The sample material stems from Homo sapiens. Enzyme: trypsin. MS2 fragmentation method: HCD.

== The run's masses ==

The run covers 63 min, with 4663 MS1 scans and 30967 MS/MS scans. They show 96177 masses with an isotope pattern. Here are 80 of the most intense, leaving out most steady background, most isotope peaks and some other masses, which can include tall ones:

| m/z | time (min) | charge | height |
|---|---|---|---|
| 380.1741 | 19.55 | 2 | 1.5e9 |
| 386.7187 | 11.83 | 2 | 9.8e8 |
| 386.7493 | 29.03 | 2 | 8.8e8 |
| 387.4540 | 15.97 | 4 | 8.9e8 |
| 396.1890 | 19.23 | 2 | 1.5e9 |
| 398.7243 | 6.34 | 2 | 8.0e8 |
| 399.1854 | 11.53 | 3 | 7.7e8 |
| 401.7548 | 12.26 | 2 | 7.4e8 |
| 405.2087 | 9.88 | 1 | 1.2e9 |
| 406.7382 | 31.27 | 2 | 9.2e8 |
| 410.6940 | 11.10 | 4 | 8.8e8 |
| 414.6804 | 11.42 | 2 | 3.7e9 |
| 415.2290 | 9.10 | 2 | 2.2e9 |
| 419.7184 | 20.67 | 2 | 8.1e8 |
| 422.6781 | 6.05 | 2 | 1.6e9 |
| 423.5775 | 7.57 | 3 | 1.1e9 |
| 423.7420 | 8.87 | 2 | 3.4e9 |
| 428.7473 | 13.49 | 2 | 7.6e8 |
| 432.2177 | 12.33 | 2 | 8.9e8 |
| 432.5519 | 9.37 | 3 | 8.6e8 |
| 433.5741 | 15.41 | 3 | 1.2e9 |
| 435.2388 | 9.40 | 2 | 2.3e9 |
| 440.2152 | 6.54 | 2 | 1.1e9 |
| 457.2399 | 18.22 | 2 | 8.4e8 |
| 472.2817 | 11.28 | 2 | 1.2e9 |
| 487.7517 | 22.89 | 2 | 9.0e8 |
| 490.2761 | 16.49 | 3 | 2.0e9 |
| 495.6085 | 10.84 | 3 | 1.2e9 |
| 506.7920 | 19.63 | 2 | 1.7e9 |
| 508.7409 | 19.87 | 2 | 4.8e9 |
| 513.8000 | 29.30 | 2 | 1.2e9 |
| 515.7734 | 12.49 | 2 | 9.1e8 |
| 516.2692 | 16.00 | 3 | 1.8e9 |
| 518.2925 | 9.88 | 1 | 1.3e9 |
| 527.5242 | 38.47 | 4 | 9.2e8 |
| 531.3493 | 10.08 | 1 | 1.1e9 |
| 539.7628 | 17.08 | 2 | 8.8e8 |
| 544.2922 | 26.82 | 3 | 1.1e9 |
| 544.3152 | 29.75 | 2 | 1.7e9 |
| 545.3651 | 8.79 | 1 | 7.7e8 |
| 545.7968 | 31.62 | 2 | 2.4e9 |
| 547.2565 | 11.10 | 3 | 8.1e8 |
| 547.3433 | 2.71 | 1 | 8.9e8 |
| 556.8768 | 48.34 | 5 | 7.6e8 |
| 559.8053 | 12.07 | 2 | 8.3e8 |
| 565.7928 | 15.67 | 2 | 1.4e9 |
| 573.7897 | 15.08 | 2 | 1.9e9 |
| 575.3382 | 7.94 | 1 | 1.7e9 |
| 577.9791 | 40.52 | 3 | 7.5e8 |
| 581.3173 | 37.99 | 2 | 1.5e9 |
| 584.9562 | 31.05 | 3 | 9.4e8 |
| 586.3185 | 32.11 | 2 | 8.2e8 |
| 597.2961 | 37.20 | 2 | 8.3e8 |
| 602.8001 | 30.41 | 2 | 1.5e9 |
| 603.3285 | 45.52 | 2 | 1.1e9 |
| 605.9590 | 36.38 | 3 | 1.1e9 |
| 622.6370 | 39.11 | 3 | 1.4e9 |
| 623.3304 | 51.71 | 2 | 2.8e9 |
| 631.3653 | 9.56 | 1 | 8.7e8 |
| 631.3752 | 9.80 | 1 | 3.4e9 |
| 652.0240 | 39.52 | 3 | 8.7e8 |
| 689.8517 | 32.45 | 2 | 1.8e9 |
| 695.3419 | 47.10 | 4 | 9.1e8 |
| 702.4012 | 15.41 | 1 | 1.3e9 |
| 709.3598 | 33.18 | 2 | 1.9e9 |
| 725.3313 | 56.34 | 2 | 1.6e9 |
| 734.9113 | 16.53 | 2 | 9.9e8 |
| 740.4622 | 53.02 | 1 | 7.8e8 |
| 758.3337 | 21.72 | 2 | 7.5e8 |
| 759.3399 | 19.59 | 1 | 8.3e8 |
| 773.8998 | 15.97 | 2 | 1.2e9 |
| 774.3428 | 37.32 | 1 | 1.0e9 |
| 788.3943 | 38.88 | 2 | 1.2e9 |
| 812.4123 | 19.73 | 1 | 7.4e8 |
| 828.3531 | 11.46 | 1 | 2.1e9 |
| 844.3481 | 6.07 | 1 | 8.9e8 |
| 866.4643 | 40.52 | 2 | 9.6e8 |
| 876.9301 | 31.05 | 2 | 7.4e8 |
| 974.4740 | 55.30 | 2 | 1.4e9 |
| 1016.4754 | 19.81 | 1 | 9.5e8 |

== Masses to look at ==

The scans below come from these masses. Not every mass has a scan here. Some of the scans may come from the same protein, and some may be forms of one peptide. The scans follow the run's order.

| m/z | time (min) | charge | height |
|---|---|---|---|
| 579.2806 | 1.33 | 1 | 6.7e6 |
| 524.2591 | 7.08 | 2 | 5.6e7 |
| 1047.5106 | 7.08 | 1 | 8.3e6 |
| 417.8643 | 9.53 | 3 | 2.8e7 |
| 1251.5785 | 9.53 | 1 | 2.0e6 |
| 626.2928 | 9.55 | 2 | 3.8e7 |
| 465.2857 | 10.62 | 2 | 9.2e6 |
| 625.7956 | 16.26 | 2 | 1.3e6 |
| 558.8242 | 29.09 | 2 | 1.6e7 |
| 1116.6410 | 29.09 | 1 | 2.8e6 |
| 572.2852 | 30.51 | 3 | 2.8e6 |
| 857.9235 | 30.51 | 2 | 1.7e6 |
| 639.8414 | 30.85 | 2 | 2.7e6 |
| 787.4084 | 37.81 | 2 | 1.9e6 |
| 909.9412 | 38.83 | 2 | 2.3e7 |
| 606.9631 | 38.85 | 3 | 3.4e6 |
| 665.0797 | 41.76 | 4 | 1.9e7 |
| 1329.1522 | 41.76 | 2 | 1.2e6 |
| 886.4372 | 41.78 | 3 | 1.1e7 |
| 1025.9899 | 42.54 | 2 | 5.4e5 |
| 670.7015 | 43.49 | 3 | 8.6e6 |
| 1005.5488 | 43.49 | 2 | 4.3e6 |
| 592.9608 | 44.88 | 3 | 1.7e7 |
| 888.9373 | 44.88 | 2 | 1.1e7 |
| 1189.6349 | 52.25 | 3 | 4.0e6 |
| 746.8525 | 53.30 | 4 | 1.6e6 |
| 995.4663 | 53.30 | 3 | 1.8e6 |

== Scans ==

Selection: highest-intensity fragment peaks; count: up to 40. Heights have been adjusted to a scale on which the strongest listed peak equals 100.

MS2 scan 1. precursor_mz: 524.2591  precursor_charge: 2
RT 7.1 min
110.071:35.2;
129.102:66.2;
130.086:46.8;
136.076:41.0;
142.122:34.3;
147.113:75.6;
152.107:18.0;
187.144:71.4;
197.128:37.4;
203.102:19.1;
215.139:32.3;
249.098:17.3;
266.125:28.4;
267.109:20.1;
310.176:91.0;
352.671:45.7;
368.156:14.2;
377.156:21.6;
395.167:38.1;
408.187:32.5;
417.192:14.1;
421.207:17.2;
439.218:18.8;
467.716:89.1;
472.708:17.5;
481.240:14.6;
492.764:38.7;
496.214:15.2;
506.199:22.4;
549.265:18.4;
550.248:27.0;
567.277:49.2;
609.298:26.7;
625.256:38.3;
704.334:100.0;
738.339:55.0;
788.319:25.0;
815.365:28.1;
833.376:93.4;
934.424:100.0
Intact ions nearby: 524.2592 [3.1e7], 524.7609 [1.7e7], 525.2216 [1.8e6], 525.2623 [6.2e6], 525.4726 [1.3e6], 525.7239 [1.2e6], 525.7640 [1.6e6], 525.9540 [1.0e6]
Putative IDs: {"LTEHQEYK": "very strong, 99%"}
Protein: Titin (TTN, Q8WZ42)
Peak identities: [(110.071, "immonium H"), (129.102, "y1-18"), (130.086, "y1-17"), (136.076, "immonium Y"), (147.113, "y1"), (187.144, "a2"), (197.128, "b2-18"), (215.139, "b2"), (249.098, "int(EH-18)"), (266.125, "int(HQ)"), (267.109, "int(EH)"), (310.176, "y2"), (352.671, "y5(2+)"), (368.156, "int(TEH)"), (377.156, "int(EHQ-18)"), (395.167, "int(EHQ)"), (408.187, "y6-18(2+)"), (417.192, "y6(2+)"), (421.207, "y3-18"), (439.218, "y3"), (467.716, "y7(2+)"), (481.240, "b4"), (496.214, "int(TEHQ)"), (549.265, "y4-18"), (550.248, "y4-17"), (567.277, "y4"), (609.298, "b5"), (704.334, "y5"), (738.339, "b6"), (815.365, "y6-18"), (833.376, "y6"), (934.424, "y7")]

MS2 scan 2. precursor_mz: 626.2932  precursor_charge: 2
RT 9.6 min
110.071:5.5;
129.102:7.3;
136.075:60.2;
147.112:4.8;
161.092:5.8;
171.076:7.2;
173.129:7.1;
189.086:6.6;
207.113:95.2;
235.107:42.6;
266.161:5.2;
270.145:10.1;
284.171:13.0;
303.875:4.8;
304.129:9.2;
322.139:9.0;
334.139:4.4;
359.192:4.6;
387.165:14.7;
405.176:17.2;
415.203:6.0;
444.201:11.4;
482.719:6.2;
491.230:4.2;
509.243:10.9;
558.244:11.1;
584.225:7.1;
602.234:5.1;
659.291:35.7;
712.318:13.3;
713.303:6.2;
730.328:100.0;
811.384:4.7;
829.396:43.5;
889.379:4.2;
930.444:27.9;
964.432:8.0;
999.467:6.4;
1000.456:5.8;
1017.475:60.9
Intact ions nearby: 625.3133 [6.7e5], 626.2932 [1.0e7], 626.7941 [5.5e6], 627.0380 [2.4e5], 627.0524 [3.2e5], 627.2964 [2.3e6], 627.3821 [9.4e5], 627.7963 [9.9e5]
Putative IDs: {"AYSTVATNC(cam)HK": "very strong, 99%"}
Protein: Titin (TTN, Q8WZ42)
Peak identities: [(110.071, "immonium H"), (129.102, "y1-18"), (136.075, "immonium Y"), (147.112, "y1"), (161.092, "int(ST-28)"), (171.076, "int(ST-18)"), (189.086, "int(ST)"), (207.113, "a2"), (235.107, "b2"), (266.161, "y2-18"), (284.171, "y2"), (304.129, "b3-18"), (322.139, "b3"), (359.192, "int(STVA)"), (405.176, "b4-18"), (415.203, "y7(2+)"), (444.201, "y3"), (509.243, "y9(2+)"), (558.244, "y4"), (659.291, "y5"), (712.318, "y6-18"), (713.303, "y6-17"), (730.328, "y6"), (811.384, "y7-18"), (829.396, "y7"), (930.444, "y8"), (999.467, "y9-18"), (1000.456, "y9-17"), (1017.475, "y9")]

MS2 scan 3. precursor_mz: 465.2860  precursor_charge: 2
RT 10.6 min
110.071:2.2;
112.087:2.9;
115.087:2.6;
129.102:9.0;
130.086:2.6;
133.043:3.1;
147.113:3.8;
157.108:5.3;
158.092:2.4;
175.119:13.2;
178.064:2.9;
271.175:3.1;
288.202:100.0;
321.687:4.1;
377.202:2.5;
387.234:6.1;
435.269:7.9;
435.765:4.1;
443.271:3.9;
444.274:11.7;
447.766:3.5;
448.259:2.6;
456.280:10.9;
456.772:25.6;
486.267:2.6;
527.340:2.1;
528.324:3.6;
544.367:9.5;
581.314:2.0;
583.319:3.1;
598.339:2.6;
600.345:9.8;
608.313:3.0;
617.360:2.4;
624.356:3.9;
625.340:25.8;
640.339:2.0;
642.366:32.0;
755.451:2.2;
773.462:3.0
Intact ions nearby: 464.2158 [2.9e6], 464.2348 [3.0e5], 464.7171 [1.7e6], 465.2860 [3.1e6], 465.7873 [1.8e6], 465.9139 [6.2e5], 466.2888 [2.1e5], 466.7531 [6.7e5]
Putative IDs: {"RRITDLR": "very strong, 99%"}
Protein: Titin (TTN, Q8WZ42)
Peak identities: [(112.087, "immonium R-17"), (157.108, "y1-18"), (158.092, "y1-17"), (175.119, "y1"), (271.175, "y2-17"), (288.202, "y2"), (321.687, "b5(2+)"), (387.234, "y6(2+)"), (456.280, "precursor-18(2+)"), (456.772, "precursor-17(2+)"), (486.267, "y4-18"), (527.340, "b4"), (617.360, "y5"), (624.356, "b5-18"), (625.340, "b5-17"), (642.366, "b5"), (755.451, "b6"), (773.462, "y6")]

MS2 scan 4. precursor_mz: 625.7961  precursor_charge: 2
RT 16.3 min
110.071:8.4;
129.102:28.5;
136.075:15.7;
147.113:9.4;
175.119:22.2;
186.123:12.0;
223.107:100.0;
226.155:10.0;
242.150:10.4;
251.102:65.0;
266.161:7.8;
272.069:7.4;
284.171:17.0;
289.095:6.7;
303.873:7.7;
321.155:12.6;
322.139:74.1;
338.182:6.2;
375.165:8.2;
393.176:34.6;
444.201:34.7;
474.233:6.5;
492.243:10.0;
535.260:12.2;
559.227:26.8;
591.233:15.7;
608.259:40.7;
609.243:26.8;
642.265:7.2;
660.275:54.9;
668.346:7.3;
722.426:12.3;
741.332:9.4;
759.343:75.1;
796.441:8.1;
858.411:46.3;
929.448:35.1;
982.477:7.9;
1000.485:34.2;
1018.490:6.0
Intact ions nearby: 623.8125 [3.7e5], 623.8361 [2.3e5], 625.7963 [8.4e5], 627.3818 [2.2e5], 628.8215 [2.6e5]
Putative IDs: {"SYAAVVTN(deam)C(cam)HK": "very strong, 99%"}
Protein: Titin (TTN, Q8WZ42)
Peak identities: [(110.071, "immonium H"), (129.102, "y1-18"), (136.075, "immonium Y"), (147.113, "y1"), (223.107, "a2"), (242.150, "int(AAV)"), (251.102, "b2"), (266.161, "y2-18"), (284.171, "y2"), (322.139, "b3"), (375.165, "b4-18"), (393.176, "b4"), (444.201, "y3"), (474.233, "b5-18"), (492.243, "b5"), (559.227, "y4"), (642.265, "y5-18"), (660.275, "y5"), (741.332, "y6-18"), (759.343, "y6"), (858.411, "y7"), (929.448, "y8"), (982.477, "y9-18"), (1000.485, "y9")]

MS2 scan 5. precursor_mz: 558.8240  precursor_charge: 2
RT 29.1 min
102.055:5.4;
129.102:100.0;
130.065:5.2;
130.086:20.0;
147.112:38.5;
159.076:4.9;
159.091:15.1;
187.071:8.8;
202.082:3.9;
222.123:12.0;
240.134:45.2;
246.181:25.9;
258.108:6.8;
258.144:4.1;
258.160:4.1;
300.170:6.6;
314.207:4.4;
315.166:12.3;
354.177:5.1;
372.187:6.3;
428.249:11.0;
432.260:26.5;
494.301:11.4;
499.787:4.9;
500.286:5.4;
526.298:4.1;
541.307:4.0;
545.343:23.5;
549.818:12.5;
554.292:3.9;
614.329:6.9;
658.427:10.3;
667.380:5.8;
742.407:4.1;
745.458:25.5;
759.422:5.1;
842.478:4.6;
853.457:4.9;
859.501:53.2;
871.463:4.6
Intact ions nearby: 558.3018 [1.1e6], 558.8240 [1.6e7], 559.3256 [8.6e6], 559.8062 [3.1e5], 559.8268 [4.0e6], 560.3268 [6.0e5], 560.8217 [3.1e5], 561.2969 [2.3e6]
Putative IDs: {"EKNSILWVK": "very strong, 99%"}
Protein: Titin (TTN, Q8WZ42)
Peak identities: [(102.055, "a1"), (129.102, "y1-18"), (130.086, "y1-17"), (147.112, "y1"), (159.091, "immonium W"), (202.082, "int(NS)"), (240.134, "b2-18"), (246.181, "y2"), (258.144, "b2"), (300.170, "int(LW)"), (314.207, "int(SIL)"), (315.166, "int(NSI)"), (354.177, "b3-18"), (372.187, "b3"), (428.249, "int(NSIL)"), (432.260, "y3"), (494.301, "y8(2+)"), (500.286, "int(SILW)"), (545.343, "y4"), (549.818, "precursor-18(2+)"), (554.292, "b5-18"), (658.427, "y5"), (667.380, "b6-18"), (745.458, "y6"), (842.478, "y7-17"), (853.457, "b7-18"), (859.501, "y7"), (871.463, "b7")]

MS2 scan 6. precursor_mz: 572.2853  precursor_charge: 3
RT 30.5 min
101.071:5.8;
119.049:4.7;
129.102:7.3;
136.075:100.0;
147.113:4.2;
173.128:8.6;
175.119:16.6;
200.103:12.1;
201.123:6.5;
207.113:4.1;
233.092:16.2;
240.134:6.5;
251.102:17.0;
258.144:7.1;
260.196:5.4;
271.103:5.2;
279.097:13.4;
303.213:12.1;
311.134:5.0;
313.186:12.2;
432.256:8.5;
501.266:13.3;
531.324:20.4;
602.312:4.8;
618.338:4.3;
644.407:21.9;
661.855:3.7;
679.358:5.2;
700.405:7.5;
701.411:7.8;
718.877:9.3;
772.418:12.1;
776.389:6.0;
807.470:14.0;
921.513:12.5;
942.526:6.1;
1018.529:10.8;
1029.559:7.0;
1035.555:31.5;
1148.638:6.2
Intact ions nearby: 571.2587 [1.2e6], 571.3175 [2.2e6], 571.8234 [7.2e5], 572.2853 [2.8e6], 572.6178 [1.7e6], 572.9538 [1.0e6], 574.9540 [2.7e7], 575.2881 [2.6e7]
Putative IDs: {"YDGGSSINNYIVEKR": "very strong, 99%"}
Protein: Titin (TTN, Q8WZ42)
Peak identities: [(136.075, "immonium Y"), (175.119, "y1"), (251.102, "a2"), (279.097, "b2"), (303.213, "y2"), (432.256, "y3"), (531.324, "y4"), (618.338, "y10(2+)"), (644.407, "y5"), (661.855, "y11(2+)"), (718.877, "y13(2+)"), (776.389, "y14(2+)"), (807.470, "y6"), (921.513, "y7"), (1018.529, "y8-17"), (1035.555, "y8"), (1148.638, "y9")]
Apparently also in the isolation window: ISGLGLTPEQK (2+), giving y1 147.113, b2 201.123, b3 258.144, y4 501.266, y5 602.312, y7 772.418, y9 942.526, y10 1029.559

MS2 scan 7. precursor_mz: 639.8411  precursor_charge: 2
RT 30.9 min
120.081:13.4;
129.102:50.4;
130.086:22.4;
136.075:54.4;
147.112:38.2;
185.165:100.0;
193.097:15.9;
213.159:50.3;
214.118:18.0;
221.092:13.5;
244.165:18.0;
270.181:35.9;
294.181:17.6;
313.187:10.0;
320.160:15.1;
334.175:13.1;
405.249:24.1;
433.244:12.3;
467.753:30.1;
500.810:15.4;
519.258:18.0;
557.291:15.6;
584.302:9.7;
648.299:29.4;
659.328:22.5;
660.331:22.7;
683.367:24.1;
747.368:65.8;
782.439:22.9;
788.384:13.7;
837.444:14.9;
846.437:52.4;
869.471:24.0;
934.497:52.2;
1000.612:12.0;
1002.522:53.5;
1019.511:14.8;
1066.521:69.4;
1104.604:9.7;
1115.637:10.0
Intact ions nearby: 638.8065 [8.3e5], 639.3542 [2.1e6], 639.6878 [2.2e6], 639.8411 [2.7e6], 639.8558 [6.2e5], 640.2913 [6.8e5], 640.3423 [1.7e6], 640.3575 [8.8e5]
Putative IDs: {"VLGYVVEM(ox)QPK": "very strong, 99%"}
Protein: Titin (TTN, Q8WZ42)
Peak identities: [(129.102, "y1-18"), (130.086, "y1-17"), (136.075, "immonium Y"), (147.112, "y1"), (185.165, "a2"), (193.097, "int(GY-28)"), (213.159, "b2"), (221.092, "int(GY)"), (244.165, "y2"), (270.181, "b3"), (320.160, "int(GYV)"), (334.175, "int(LGY)"), (405.249, "a4"), (433.244, "b4"), (519.258, "y4"), (584.302, "y5-64"), (648.299, "y5"), (683.367, "y6-64"), (747.368, "y6"), (782.439, "y7-64"), (846.437, "y7"), (1002.522, "y9-64"), (1066.521, "y9")]

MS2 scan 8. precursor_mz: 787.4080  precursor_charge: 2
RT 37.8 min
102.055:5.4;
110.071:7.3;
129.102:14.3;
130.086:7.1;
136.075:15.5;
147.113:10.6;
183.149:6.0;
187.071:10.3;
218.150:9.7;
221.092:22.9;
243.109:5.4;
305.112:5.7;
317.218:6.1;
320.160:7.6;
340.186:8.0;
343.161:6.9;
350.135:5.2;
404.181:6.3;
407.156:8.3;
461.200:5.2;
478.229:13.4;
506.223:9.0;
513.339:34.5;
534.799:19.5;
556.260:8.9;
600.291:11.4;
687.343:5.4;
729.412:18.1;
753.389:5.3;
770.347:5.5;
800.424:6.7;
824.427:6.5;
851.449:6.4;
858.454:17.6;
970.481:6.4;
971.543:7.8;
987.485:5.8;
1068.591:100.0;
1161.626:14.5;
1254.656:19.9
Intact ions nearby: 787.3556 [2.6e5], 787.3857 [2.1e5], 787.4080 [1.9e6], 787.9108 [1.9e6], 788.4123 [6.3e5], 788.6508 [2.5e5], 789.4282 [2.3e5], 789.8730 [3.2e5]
Putative IDs: {"YGVGEPLESEPVVAK": "very strong, 99%"}
Protein: Titin (TTN, Q8WZ42)
Peak identities: [(102.055, "immonium E"), (129.102, "y1-18"), (130.086, "y1-17"), (136.075, "immonium Y"), (147.113, "y1"), (187.071, "int(GE)"), (218.150, "y2"), (221.092, "b2"), (317.218, "y3"), (320.160, "b3"), (340.186, "int(EPL)"), (343.161, "int(GVGE)"), (478.229, "a5"), (506.223, "b5"), (513.339, "y5"), (534.799, "y10(2+)"), (556.260, "int(PLESE)"), (729.412, "y7"), (858.454, "y8"), (971.543, "y9"), (1068.591, "y10"), (1254.656, "y12")]

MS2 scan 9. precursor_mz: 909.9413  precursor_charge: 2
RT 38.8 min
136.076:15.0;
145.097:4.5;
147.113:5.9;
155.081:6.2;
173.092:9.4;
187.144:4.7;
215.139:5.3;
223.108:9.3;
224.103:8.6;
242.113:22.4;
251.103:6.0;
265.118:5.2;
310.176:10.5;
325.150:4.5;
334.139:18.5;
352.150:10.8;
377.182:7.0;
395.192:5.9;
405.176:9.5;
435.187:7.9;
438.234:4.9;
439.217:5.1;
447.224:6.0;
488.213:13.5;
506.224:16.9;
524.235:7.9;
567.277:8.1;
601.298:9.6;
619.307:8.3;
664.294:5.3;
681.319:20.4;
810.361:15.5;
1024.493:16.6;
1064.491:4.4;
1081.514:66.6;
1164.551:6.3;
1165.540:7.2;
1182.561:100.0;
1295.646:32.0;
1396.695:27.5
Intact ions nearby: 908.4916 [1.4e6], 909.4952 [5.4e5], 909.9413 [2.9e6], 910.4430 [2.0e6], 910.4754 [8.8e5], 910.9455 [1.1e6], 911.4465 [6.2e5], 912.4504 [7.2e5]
Putative IDs: {"ATSYTITGLTENQEYK": "very strong, 99%"}
Protein: Titin (TTN, Q8WZ42)
Peak identities: [(136.076, "immonium Y"), (145.097, "a2"), (147.113, "y1"), (155.081, "b2-18"), (173.092, "b2"), (187.144, "int(TI-28)"), (215.139, "int(TI)"), (223.108, "int(SY-28)"), (242.113, "b3-18"), (251.103, "int(SY)"), (265.118, "int(YT)"), (310.176, "y2"), (334.139, "int(TSY-18)"), (352.150, "int(TSY)"), (405.176, "b4-18"), (439.217, "y3"), (506.224, "b5-18"), (524.235, "b5"), (567.277, "y4"), (619.307, "b6-18"), (664.294, "y5-17"), (681.319, "y5"), (810.361, "y6"), (1024.493, "y8"), (1064.491, "y9-17"), (1081.514, "y9"), (1164.551, "y10-18"), (1165.540, "y10-17"), (1182.561, "y10"), (1295.646, "y11"), (1396.695, "y12")]

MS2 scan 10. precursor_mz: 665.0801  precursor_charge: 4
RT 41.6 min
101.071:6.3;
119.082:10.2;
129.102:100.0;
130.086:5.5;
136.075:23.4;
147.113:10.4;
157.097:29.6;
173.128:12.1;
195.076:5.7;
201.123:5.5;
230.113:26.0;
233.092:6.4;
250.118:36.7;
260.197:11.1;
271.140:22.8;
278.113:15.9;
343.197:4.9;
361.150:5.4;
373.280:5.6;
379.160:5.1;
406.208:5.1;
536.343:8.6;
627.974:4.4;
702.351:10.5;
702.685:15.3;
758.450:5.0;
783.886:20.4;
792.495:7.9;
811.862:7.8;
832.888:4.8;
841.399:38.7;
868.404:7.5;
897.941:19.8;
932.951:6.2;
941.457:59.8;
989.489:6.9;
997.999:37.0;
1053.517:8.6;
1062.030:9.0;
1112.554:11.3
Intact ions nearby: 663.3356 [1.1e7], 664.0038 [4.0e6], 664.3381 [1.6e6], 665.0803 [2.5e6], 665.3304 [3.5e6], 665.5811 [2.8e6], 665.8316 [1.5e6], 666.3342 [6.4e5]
Putative IDs: {"GVNYTQLSIDNC(cam)DRNDAGKYILK": "very strong, 99%"}
Protein: Titin (TTN, Q8WZ42)
Peak identities: [(101.071, "immonium Q"), (129.102, "a2"), (130.086, "y1-17"), (136.075, "immonium Y"), (147.113, "y1"), (157.097, "b2"), (173.128, "int(LS-28)"), (201.123, "int(LS)"), (230.113, "int(TQ)"), (250.118, "int(NY-28)"), (260.197, "y2"), (271.140, "b3"), (278.113, "int(NY)"), (343.197, "int(TQL)"), (361.150, "int(NYT-18)"), (373.280, "y3"), (379.160, "int(NYT)"), (536.343, "y4"), (627.974, "y16(3+)"), (783.886, "y13(2+)"), (792.495, "y7"), (832.888, "y14-17(2+)"), (841.399, "y14(2+)"), (897.941, "y15(2+)"), (932.951, "y16-17(2+)"), (941.457, "y16(2+)"), (989.489, "y17-17(2+)"), (997.999, "y17(2+)"), (1053.517, "y18-17(2+)"), (1062.030, "y18(2+)"), (1112.554, "y19(2+)")]

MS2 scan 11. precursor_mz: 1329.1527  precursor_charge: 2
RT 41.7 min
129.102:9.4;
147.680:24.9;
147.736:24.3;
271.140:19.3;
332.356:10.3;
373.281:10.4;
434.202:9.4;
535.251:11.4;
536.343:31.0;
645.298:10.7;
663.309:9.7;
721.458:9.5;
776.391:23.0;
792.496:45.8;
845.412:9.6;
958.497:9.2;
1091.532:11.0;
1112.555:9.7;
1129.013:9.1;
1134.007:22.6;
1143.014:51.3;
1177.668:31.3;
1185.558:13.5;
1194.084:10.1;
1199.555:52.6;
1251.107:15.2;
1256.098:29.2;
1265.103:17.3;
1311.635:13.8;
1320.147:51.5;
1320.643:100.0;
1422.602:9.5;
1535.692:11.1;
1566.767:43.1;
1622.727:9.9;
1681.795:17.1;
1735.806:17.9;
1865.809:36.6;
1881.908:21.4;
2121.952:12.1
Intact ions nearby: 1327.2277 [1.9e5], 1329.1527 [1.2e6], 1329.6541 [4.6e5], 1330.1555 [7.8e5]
Same neutral mass as scan 10, at another charge and at about the same time. The peaks in common include that scan's b3, y3, y4, y7 and y19(2+).
Putative IDs: {"GVNYTQLSIDNC(cam)DRNDAGKYILK": "very strong, 99%"}
Protein: Titin (TTN, Q8WZ42)
Peak identities: [(129.102, "a2"), (271.140, "b3"), (373.281, "y3"), (434.202, "b4"), (535.251, "b5"), (536.343, "y4"), (645.298, "b6-18"), (663.309, "b6"), (721.458, "y6"), (776.391, "b7"), (792.496, "y7"), (845.412, "b8-18"), (958.497, "b9-18"), (1091.532, "b10"), (1112.555, "y19(2+)"), (1134.007, "b20-18(2+)"), (1143.014, "b20(2+)"), (1177.668, "y10"), (1194.084, "y20(2+)"), (1199.555, "b21(2+)"), (1251.107, "y21(2+)"), (1256.098, "b22(2+)"), (1320.147, "precursor-18(2+)"), (1320.643, "precursor-17(2+)"), (1566.767, "y13"), (1681.795, "y14"), (1865.809, "b16"), (1881.908, "y16"), (2121.952, "b19")]

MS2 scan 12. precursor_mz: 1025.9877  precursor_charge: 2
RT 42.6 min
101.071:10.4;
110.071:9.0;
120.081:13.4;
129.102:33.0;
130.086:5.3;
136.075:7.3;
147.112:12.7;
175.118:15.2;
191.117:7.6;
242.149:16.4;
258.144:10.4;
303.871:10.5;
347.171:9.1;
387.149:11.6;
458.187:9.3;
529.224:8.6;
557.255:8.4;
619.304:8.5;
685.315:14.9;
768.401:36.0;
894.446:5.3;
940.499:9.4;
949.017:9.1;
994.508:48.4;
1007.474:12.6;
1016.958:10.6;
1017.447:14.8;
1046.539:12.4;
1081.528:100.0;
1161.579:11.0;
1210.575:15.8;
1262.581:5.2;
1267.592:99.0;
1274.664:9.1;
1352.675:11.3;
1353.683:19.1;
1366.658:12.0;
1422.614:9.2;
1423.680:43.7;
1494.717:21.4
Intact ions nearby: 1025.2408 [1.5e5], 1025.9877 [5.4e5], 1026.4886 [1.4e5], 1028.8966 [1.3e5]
Putative IDs: {"VAAEN(deam)AAGVGEPSEPSVFYR": "strong, 85%"}
Protein: Titin (TTN, Q8WZ42)
Peak identities: [(120.081, "immonium F"), (136.075, "immonium Y"), (175.118, "y1"), (242.149, "b3"), (387.149, "int(AAEN(deam))"), (557.255, "b6"), (685.315, "b8"), (768.401, "y6"), (1081.528, "y9"), (1210.575, "y10"), (1267.592, "y11"), (1366.658, "y12"), (1423.680, "y13"), (1494.717, "y14")]

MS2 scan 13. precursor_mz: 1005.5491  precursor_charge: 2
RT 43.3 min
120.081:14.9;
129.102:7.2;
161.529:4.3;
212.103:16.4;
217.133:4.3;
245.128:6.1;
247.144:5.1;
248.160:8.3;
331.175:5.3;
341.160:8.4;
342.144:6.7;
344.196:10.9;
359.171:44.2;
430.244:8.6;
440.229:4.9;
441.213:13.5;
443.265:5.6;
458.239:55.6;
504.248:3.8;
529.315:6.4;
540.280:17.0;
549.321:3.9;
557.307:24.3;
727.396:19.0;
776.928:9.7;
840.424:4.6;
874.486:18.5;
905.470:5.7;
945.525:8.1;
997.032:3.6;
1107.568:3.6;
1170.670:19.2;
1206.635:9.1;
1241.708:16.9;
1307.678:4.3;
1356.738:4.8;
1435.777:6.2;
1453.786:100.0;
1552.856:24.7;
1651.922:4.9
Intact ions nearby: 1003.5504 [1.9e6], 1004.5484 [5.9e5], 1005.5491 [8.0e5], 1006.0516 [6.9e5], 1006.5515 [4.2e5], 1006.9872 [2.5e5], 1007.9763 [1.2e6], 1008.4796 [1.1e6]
Putative IDs: {"NPFVVPDAPKAPEVTTVTK": "very strong, 99%"}
Protein: Titin (TTN, Q8WZ42)
Peak identities: [(120.081, "immonium F"), (129.102, "y1-18"), (212.103, "b2"), (217.133, "int(PF-28)"), (245.128, "int(PF)"), (247.144, "int(FV)"), (248.160, "y2"), (331.175, "a3"), (341.160, "b3-18"), (342.144, "b3-17"), (344.196, "int(PFV)"), (359.171, "b3"), (430.244, "a4"), (440.229, "b4-18"), (441.213, "b4-17"), (443.265, "int(PFVV)"), (458.239, "b4"), (529.315, "a5"), (540.280, "b5-17"), (549.321, "y5"), (557.307, "b5"), (727.396, "y14(2+)"), (776.928, "y15(2+)"), (840.424, "b8"), (874.486, "y8"), (945.525, "y9"), (997.032, "precursor-17(2+)"), (1170.670, "y11"), (1241.708, "y12"), (1356.738, "y13"), (1435.777, "y14-18"), (1453.786, "y14"), (1552.856, "y15"), (1651.922, "y16")]

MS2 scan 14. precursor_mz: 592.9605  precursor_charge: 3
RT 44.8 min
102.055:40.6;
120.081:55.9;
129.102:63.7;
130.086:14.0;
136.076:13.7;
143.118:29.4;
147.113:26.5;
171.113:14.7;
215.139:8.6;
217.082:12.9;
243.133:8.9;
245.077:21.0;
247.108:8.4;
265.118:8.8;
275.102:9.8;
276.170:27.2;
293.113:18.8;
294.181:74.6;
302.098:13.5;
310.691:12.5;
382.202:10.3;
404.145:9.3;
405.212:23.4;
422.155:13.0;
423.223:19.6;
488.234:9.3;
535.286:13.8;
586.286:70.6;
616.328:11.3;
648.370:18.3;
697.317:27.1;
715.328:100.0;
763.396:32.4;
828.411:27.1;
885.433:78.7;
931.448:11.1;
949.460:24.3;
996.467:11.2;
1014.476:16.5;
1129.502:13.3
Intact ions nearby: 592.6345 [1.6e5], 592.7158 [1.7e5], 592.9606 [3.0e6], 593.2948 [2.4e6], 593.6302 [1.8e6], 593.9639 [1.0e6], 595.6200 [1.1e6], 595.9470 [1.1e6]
Putative IDs: {"FKTTGLDEGLEYEFK": "very strong, 99%"}
Protein: Titin (TTN, Q8WZ42)
Peak identities: [(102.055, "immonium E"), (120.081, "immonium F"), (129.102, "y1-18"), (130.086, "y1-17"), (136.076, "immonium Y"), (143.118, "int(GL-28)"), (147.113, "y1"), (171.113, "int(GL)"), (215.139, "int(LE-28)"), (217.082, "int(DE-28)"), (243.133, "int(LE)"), (245.077, "int(DE)"), (265.118, "int(EY-28)"), (275.102, "int(EY-18)"), (276.170, "b2"), (293.113, "int(EY)"), (294.181, "y2"), (302.098, "int(DEG)"), (382.202, "b7(2+)"), (404.145, "int(EYE-18)"), (405.212, "y3-18"), (422.155, "int(EYE)"), (423.223, "y3"), (535.286, "b5"), (586.286, "y4"), (648.370, "b6"), (697.317, "y5-18"), (715.328, "y5"), (763.396, "b7"), (828.411, "y6"), (885.433, "y7"), (931.448, "b9-18"), (949.460, "b9"), (996.467, "y8-18"), (1014.476, "y8"), (1129.502, "y9")]

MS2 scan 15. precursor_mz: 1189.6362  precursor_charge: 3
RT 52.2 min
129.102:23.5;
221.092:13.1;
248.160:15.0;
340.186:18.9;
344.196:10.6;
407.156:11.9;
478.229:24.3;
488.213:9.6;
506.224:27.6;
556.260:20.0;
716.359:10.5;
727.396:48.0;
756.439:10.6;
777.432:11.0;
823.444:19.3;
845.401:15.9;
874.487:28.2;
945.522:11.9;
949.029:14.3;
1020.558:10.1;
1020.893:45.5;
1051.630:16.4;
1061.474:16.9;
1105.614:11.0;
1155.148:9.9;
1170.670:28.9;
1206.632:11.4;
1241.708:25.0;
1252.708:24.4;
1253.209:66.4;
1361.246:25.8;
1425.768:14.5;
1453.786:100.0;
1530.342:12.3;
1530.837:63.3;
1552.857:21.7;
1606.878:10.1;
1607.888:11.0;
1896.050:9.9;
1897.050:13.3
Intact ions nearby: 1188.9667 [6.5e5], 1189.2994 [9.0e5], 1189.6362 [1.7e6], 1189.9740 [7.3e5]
Putative IDs: {"YGVGEPLESEPVVAKN(deam)PFVVPDAPKAPEVTTVTK via the M+1 peak": "moderate, 80%", "YGVGEPLESEPVVAKNPFVVPDAPKAPEVTTVTK via the M+2 peak": "very weak, 5%"}
The 1 Da shift has two readings: isotope or deamidation.
Protein: Titin (TTN, Q8WZ42)
Peak identities for the leading candidate: [(129.102, "y1-18"), (221.092, "b2"), (248.160, "y2"), (340.186, "int(EPL)"), (344.196, "int(PFV)"), (478.229, "a5"), (488.213, "b5-18"), (506.224, "b5"), (556.260, "int(PLESE)"), (716.359, "b7"), (727.396, "y14(2+)"), (777.432, "y7"), (845.401, "b8"), (874.487, "y8"), (945.522, "y9"), (1061.474, "b10"), (1105.614, "y21(2+)"), (1155.148, "y22(2+)"), (1170.670, "y11"), (1241.708, "y12"), (1253.209, "y24(2+)"), (1361.246, "y26(2+)"), (1425.768, "y27(2+)"), (1453.786, "y14"), (1530.837, "y29(2+)"), (1552.857, "y15"), (1896.050, "y18"), (1897.050, "y18 iso1")]

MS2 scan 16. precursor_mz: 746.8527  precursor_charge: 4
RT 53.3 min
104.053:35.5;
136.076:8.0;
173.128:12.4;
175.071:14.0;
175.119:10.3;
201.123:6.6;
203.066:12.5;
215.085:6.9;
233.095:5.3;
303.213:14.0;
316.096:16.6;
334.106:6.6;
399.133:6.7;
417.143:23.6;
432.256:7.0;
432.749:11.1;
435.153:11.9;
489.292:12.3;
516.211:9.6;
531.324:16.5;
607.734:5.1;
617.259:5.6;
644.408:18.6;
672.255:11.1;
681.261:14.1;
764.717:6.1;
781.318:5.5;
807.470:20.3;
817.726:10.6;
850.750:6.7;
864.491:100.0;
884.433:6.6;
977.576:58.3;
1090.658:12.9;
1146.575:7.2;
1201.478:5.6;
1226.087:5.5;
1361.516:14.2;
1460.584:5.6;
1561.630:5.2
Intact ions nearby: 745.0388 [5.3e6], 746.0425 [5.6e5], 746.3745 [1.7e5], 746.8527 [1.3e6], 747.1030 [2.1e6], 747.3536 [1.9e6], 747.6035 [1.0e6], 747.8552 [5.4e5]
Putative IDs: {"DSMTVC(cam)WNRPDSDGGSEIIGYIVEKR": "very strong, 99%"}
Protein: Titin (TTN, Q8WZ42)
Peak identities: [(104.053, "immonium M"), (136.076, "immonium Y"), (173.128, "int(TV-28)"), (175.071, "a2"), (175.119, "y1"), (201.123, "int(TV)"), (203.066, "b2"), (215.085, "int(MT-18)"), (233.095, "int(MT)"), (303.213, "y2"), (316.096, "b3-18"), (334.106, "b3"), (417.143, "b4-18"), (432.256, "y3"), (432.749, "y7(2+)"), (435.153, "b4"), (489.292, "y8(2+)"), (516.211, "b5-18"), (531.324, "y4"), (617.259, "int(C(cam)WNR)"), (644.408, "y5"), (807.470, "y6"), (817.726, "y21(3+)"), (850.750, "y22(3+)"), (864.491, "y7"), (884.433, "y23(3+)"), (977.576, "y8"), (1090.658, "y9"), (1226.087, "y21(2+)")]

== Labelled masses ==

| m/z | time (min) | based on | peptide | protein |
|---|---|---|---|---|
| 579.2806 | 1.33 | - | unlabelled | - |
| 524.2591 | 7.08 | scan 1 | LTEHQEYK | TTN |
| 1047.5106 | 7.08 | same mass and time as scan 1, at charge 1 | LTEHQEYK | TTN |
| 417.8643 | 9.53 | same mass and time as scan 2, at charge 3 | AYSTVATNC(cam)HK | TTN |
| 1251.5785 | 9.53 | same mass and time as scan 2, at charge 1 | AYSTVATNC(cam)HK | TTN |
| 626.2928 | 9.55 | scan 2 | AYSTVATNC(cam)HK | TTN |
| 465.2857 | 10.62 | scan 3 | RRITDLR | TTN |
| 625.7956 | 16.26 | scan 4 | SYAAVVTN(deam)C(cam)HK | TTN |
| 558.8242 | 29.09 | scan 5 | EKNSILWVK | TTN |
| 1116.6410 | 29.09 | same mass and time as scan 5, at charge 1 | EKNSILWVK | TTN |
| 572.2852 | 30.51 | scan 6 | YDGGSSINNYIVEKR | TTN |
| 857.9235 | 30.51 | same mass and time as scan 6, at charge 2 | YDGGSSINNYIVEKR | TTN |
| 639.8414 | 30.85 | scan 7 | VLGYVVEM(ox)QPK | TTN |
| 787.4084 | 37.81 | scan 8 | YGVGEPLESEPVVAK | TTN |
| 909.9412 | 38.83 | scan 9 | ATSYTITGLTENQEYK | TTN |
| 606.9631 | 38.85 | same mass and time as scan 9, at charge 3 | ATSYTITGLTENQEYK | TTN |
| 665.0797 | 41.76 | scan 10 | GVNYTQLSIDNC(cam)DRNDAGKYILK | TTN |
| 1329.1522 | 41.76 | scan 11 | GVNYTQLSIDNC(cam)DRNDAGKYILK | TTN |
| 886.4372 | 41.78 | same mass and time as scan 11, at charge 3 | GVNYTQLSIDNC(cam)DRNDAGKYILK | TTN |
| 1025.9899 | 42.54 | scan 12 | VAAEN(deam)AAGVGEPSEPSVFYR | TTN |
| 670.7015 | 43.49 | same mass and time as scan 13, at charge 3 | NPFVVPDAPKAPEVTTVTK | TTN |
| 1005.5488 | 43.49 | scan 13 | NPFVVPDAPKAPEVTTVTK | TTN |
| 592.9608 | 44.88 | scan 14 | FKTTGLDEGLEYEFK | TTN |
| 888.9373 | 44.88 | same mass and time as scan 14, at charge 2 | FKTTGLDEGLEYEFK | TTN |
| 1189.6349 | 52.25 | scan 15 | YGVGEPLESEPVVAKN(deam)PFVVPDAPKAPEVTTVTK via the M+1 peak (uncertain) | TTN |
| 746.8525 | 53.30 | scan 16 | DSMTVC(cam)WNRPDSDGGSEIIGYIVEKR | TTN |
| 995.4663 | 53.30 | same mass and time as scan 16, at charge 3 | DSMTVC(cam)WNRPDSDGGSEIIGYIVEKR | TTN |

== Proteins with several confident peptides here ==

- Scans 1, 2, 3, 4, 5, 6, 7, 8, 9, 10, 11, 12, 13, 14, 15 and 16: 15 peptides of Titin (TTN, Q8WZ42). These scans cover residues 22740-22755, 22924-22934, 23194-23208, 23644-23677, 24006-24016, 24760-24785, 24798-24804, 24912-24919, 25001-25023, 25171-25181, 25472-25480, 25491-25505 and 25903-25922 of its 34350 residues.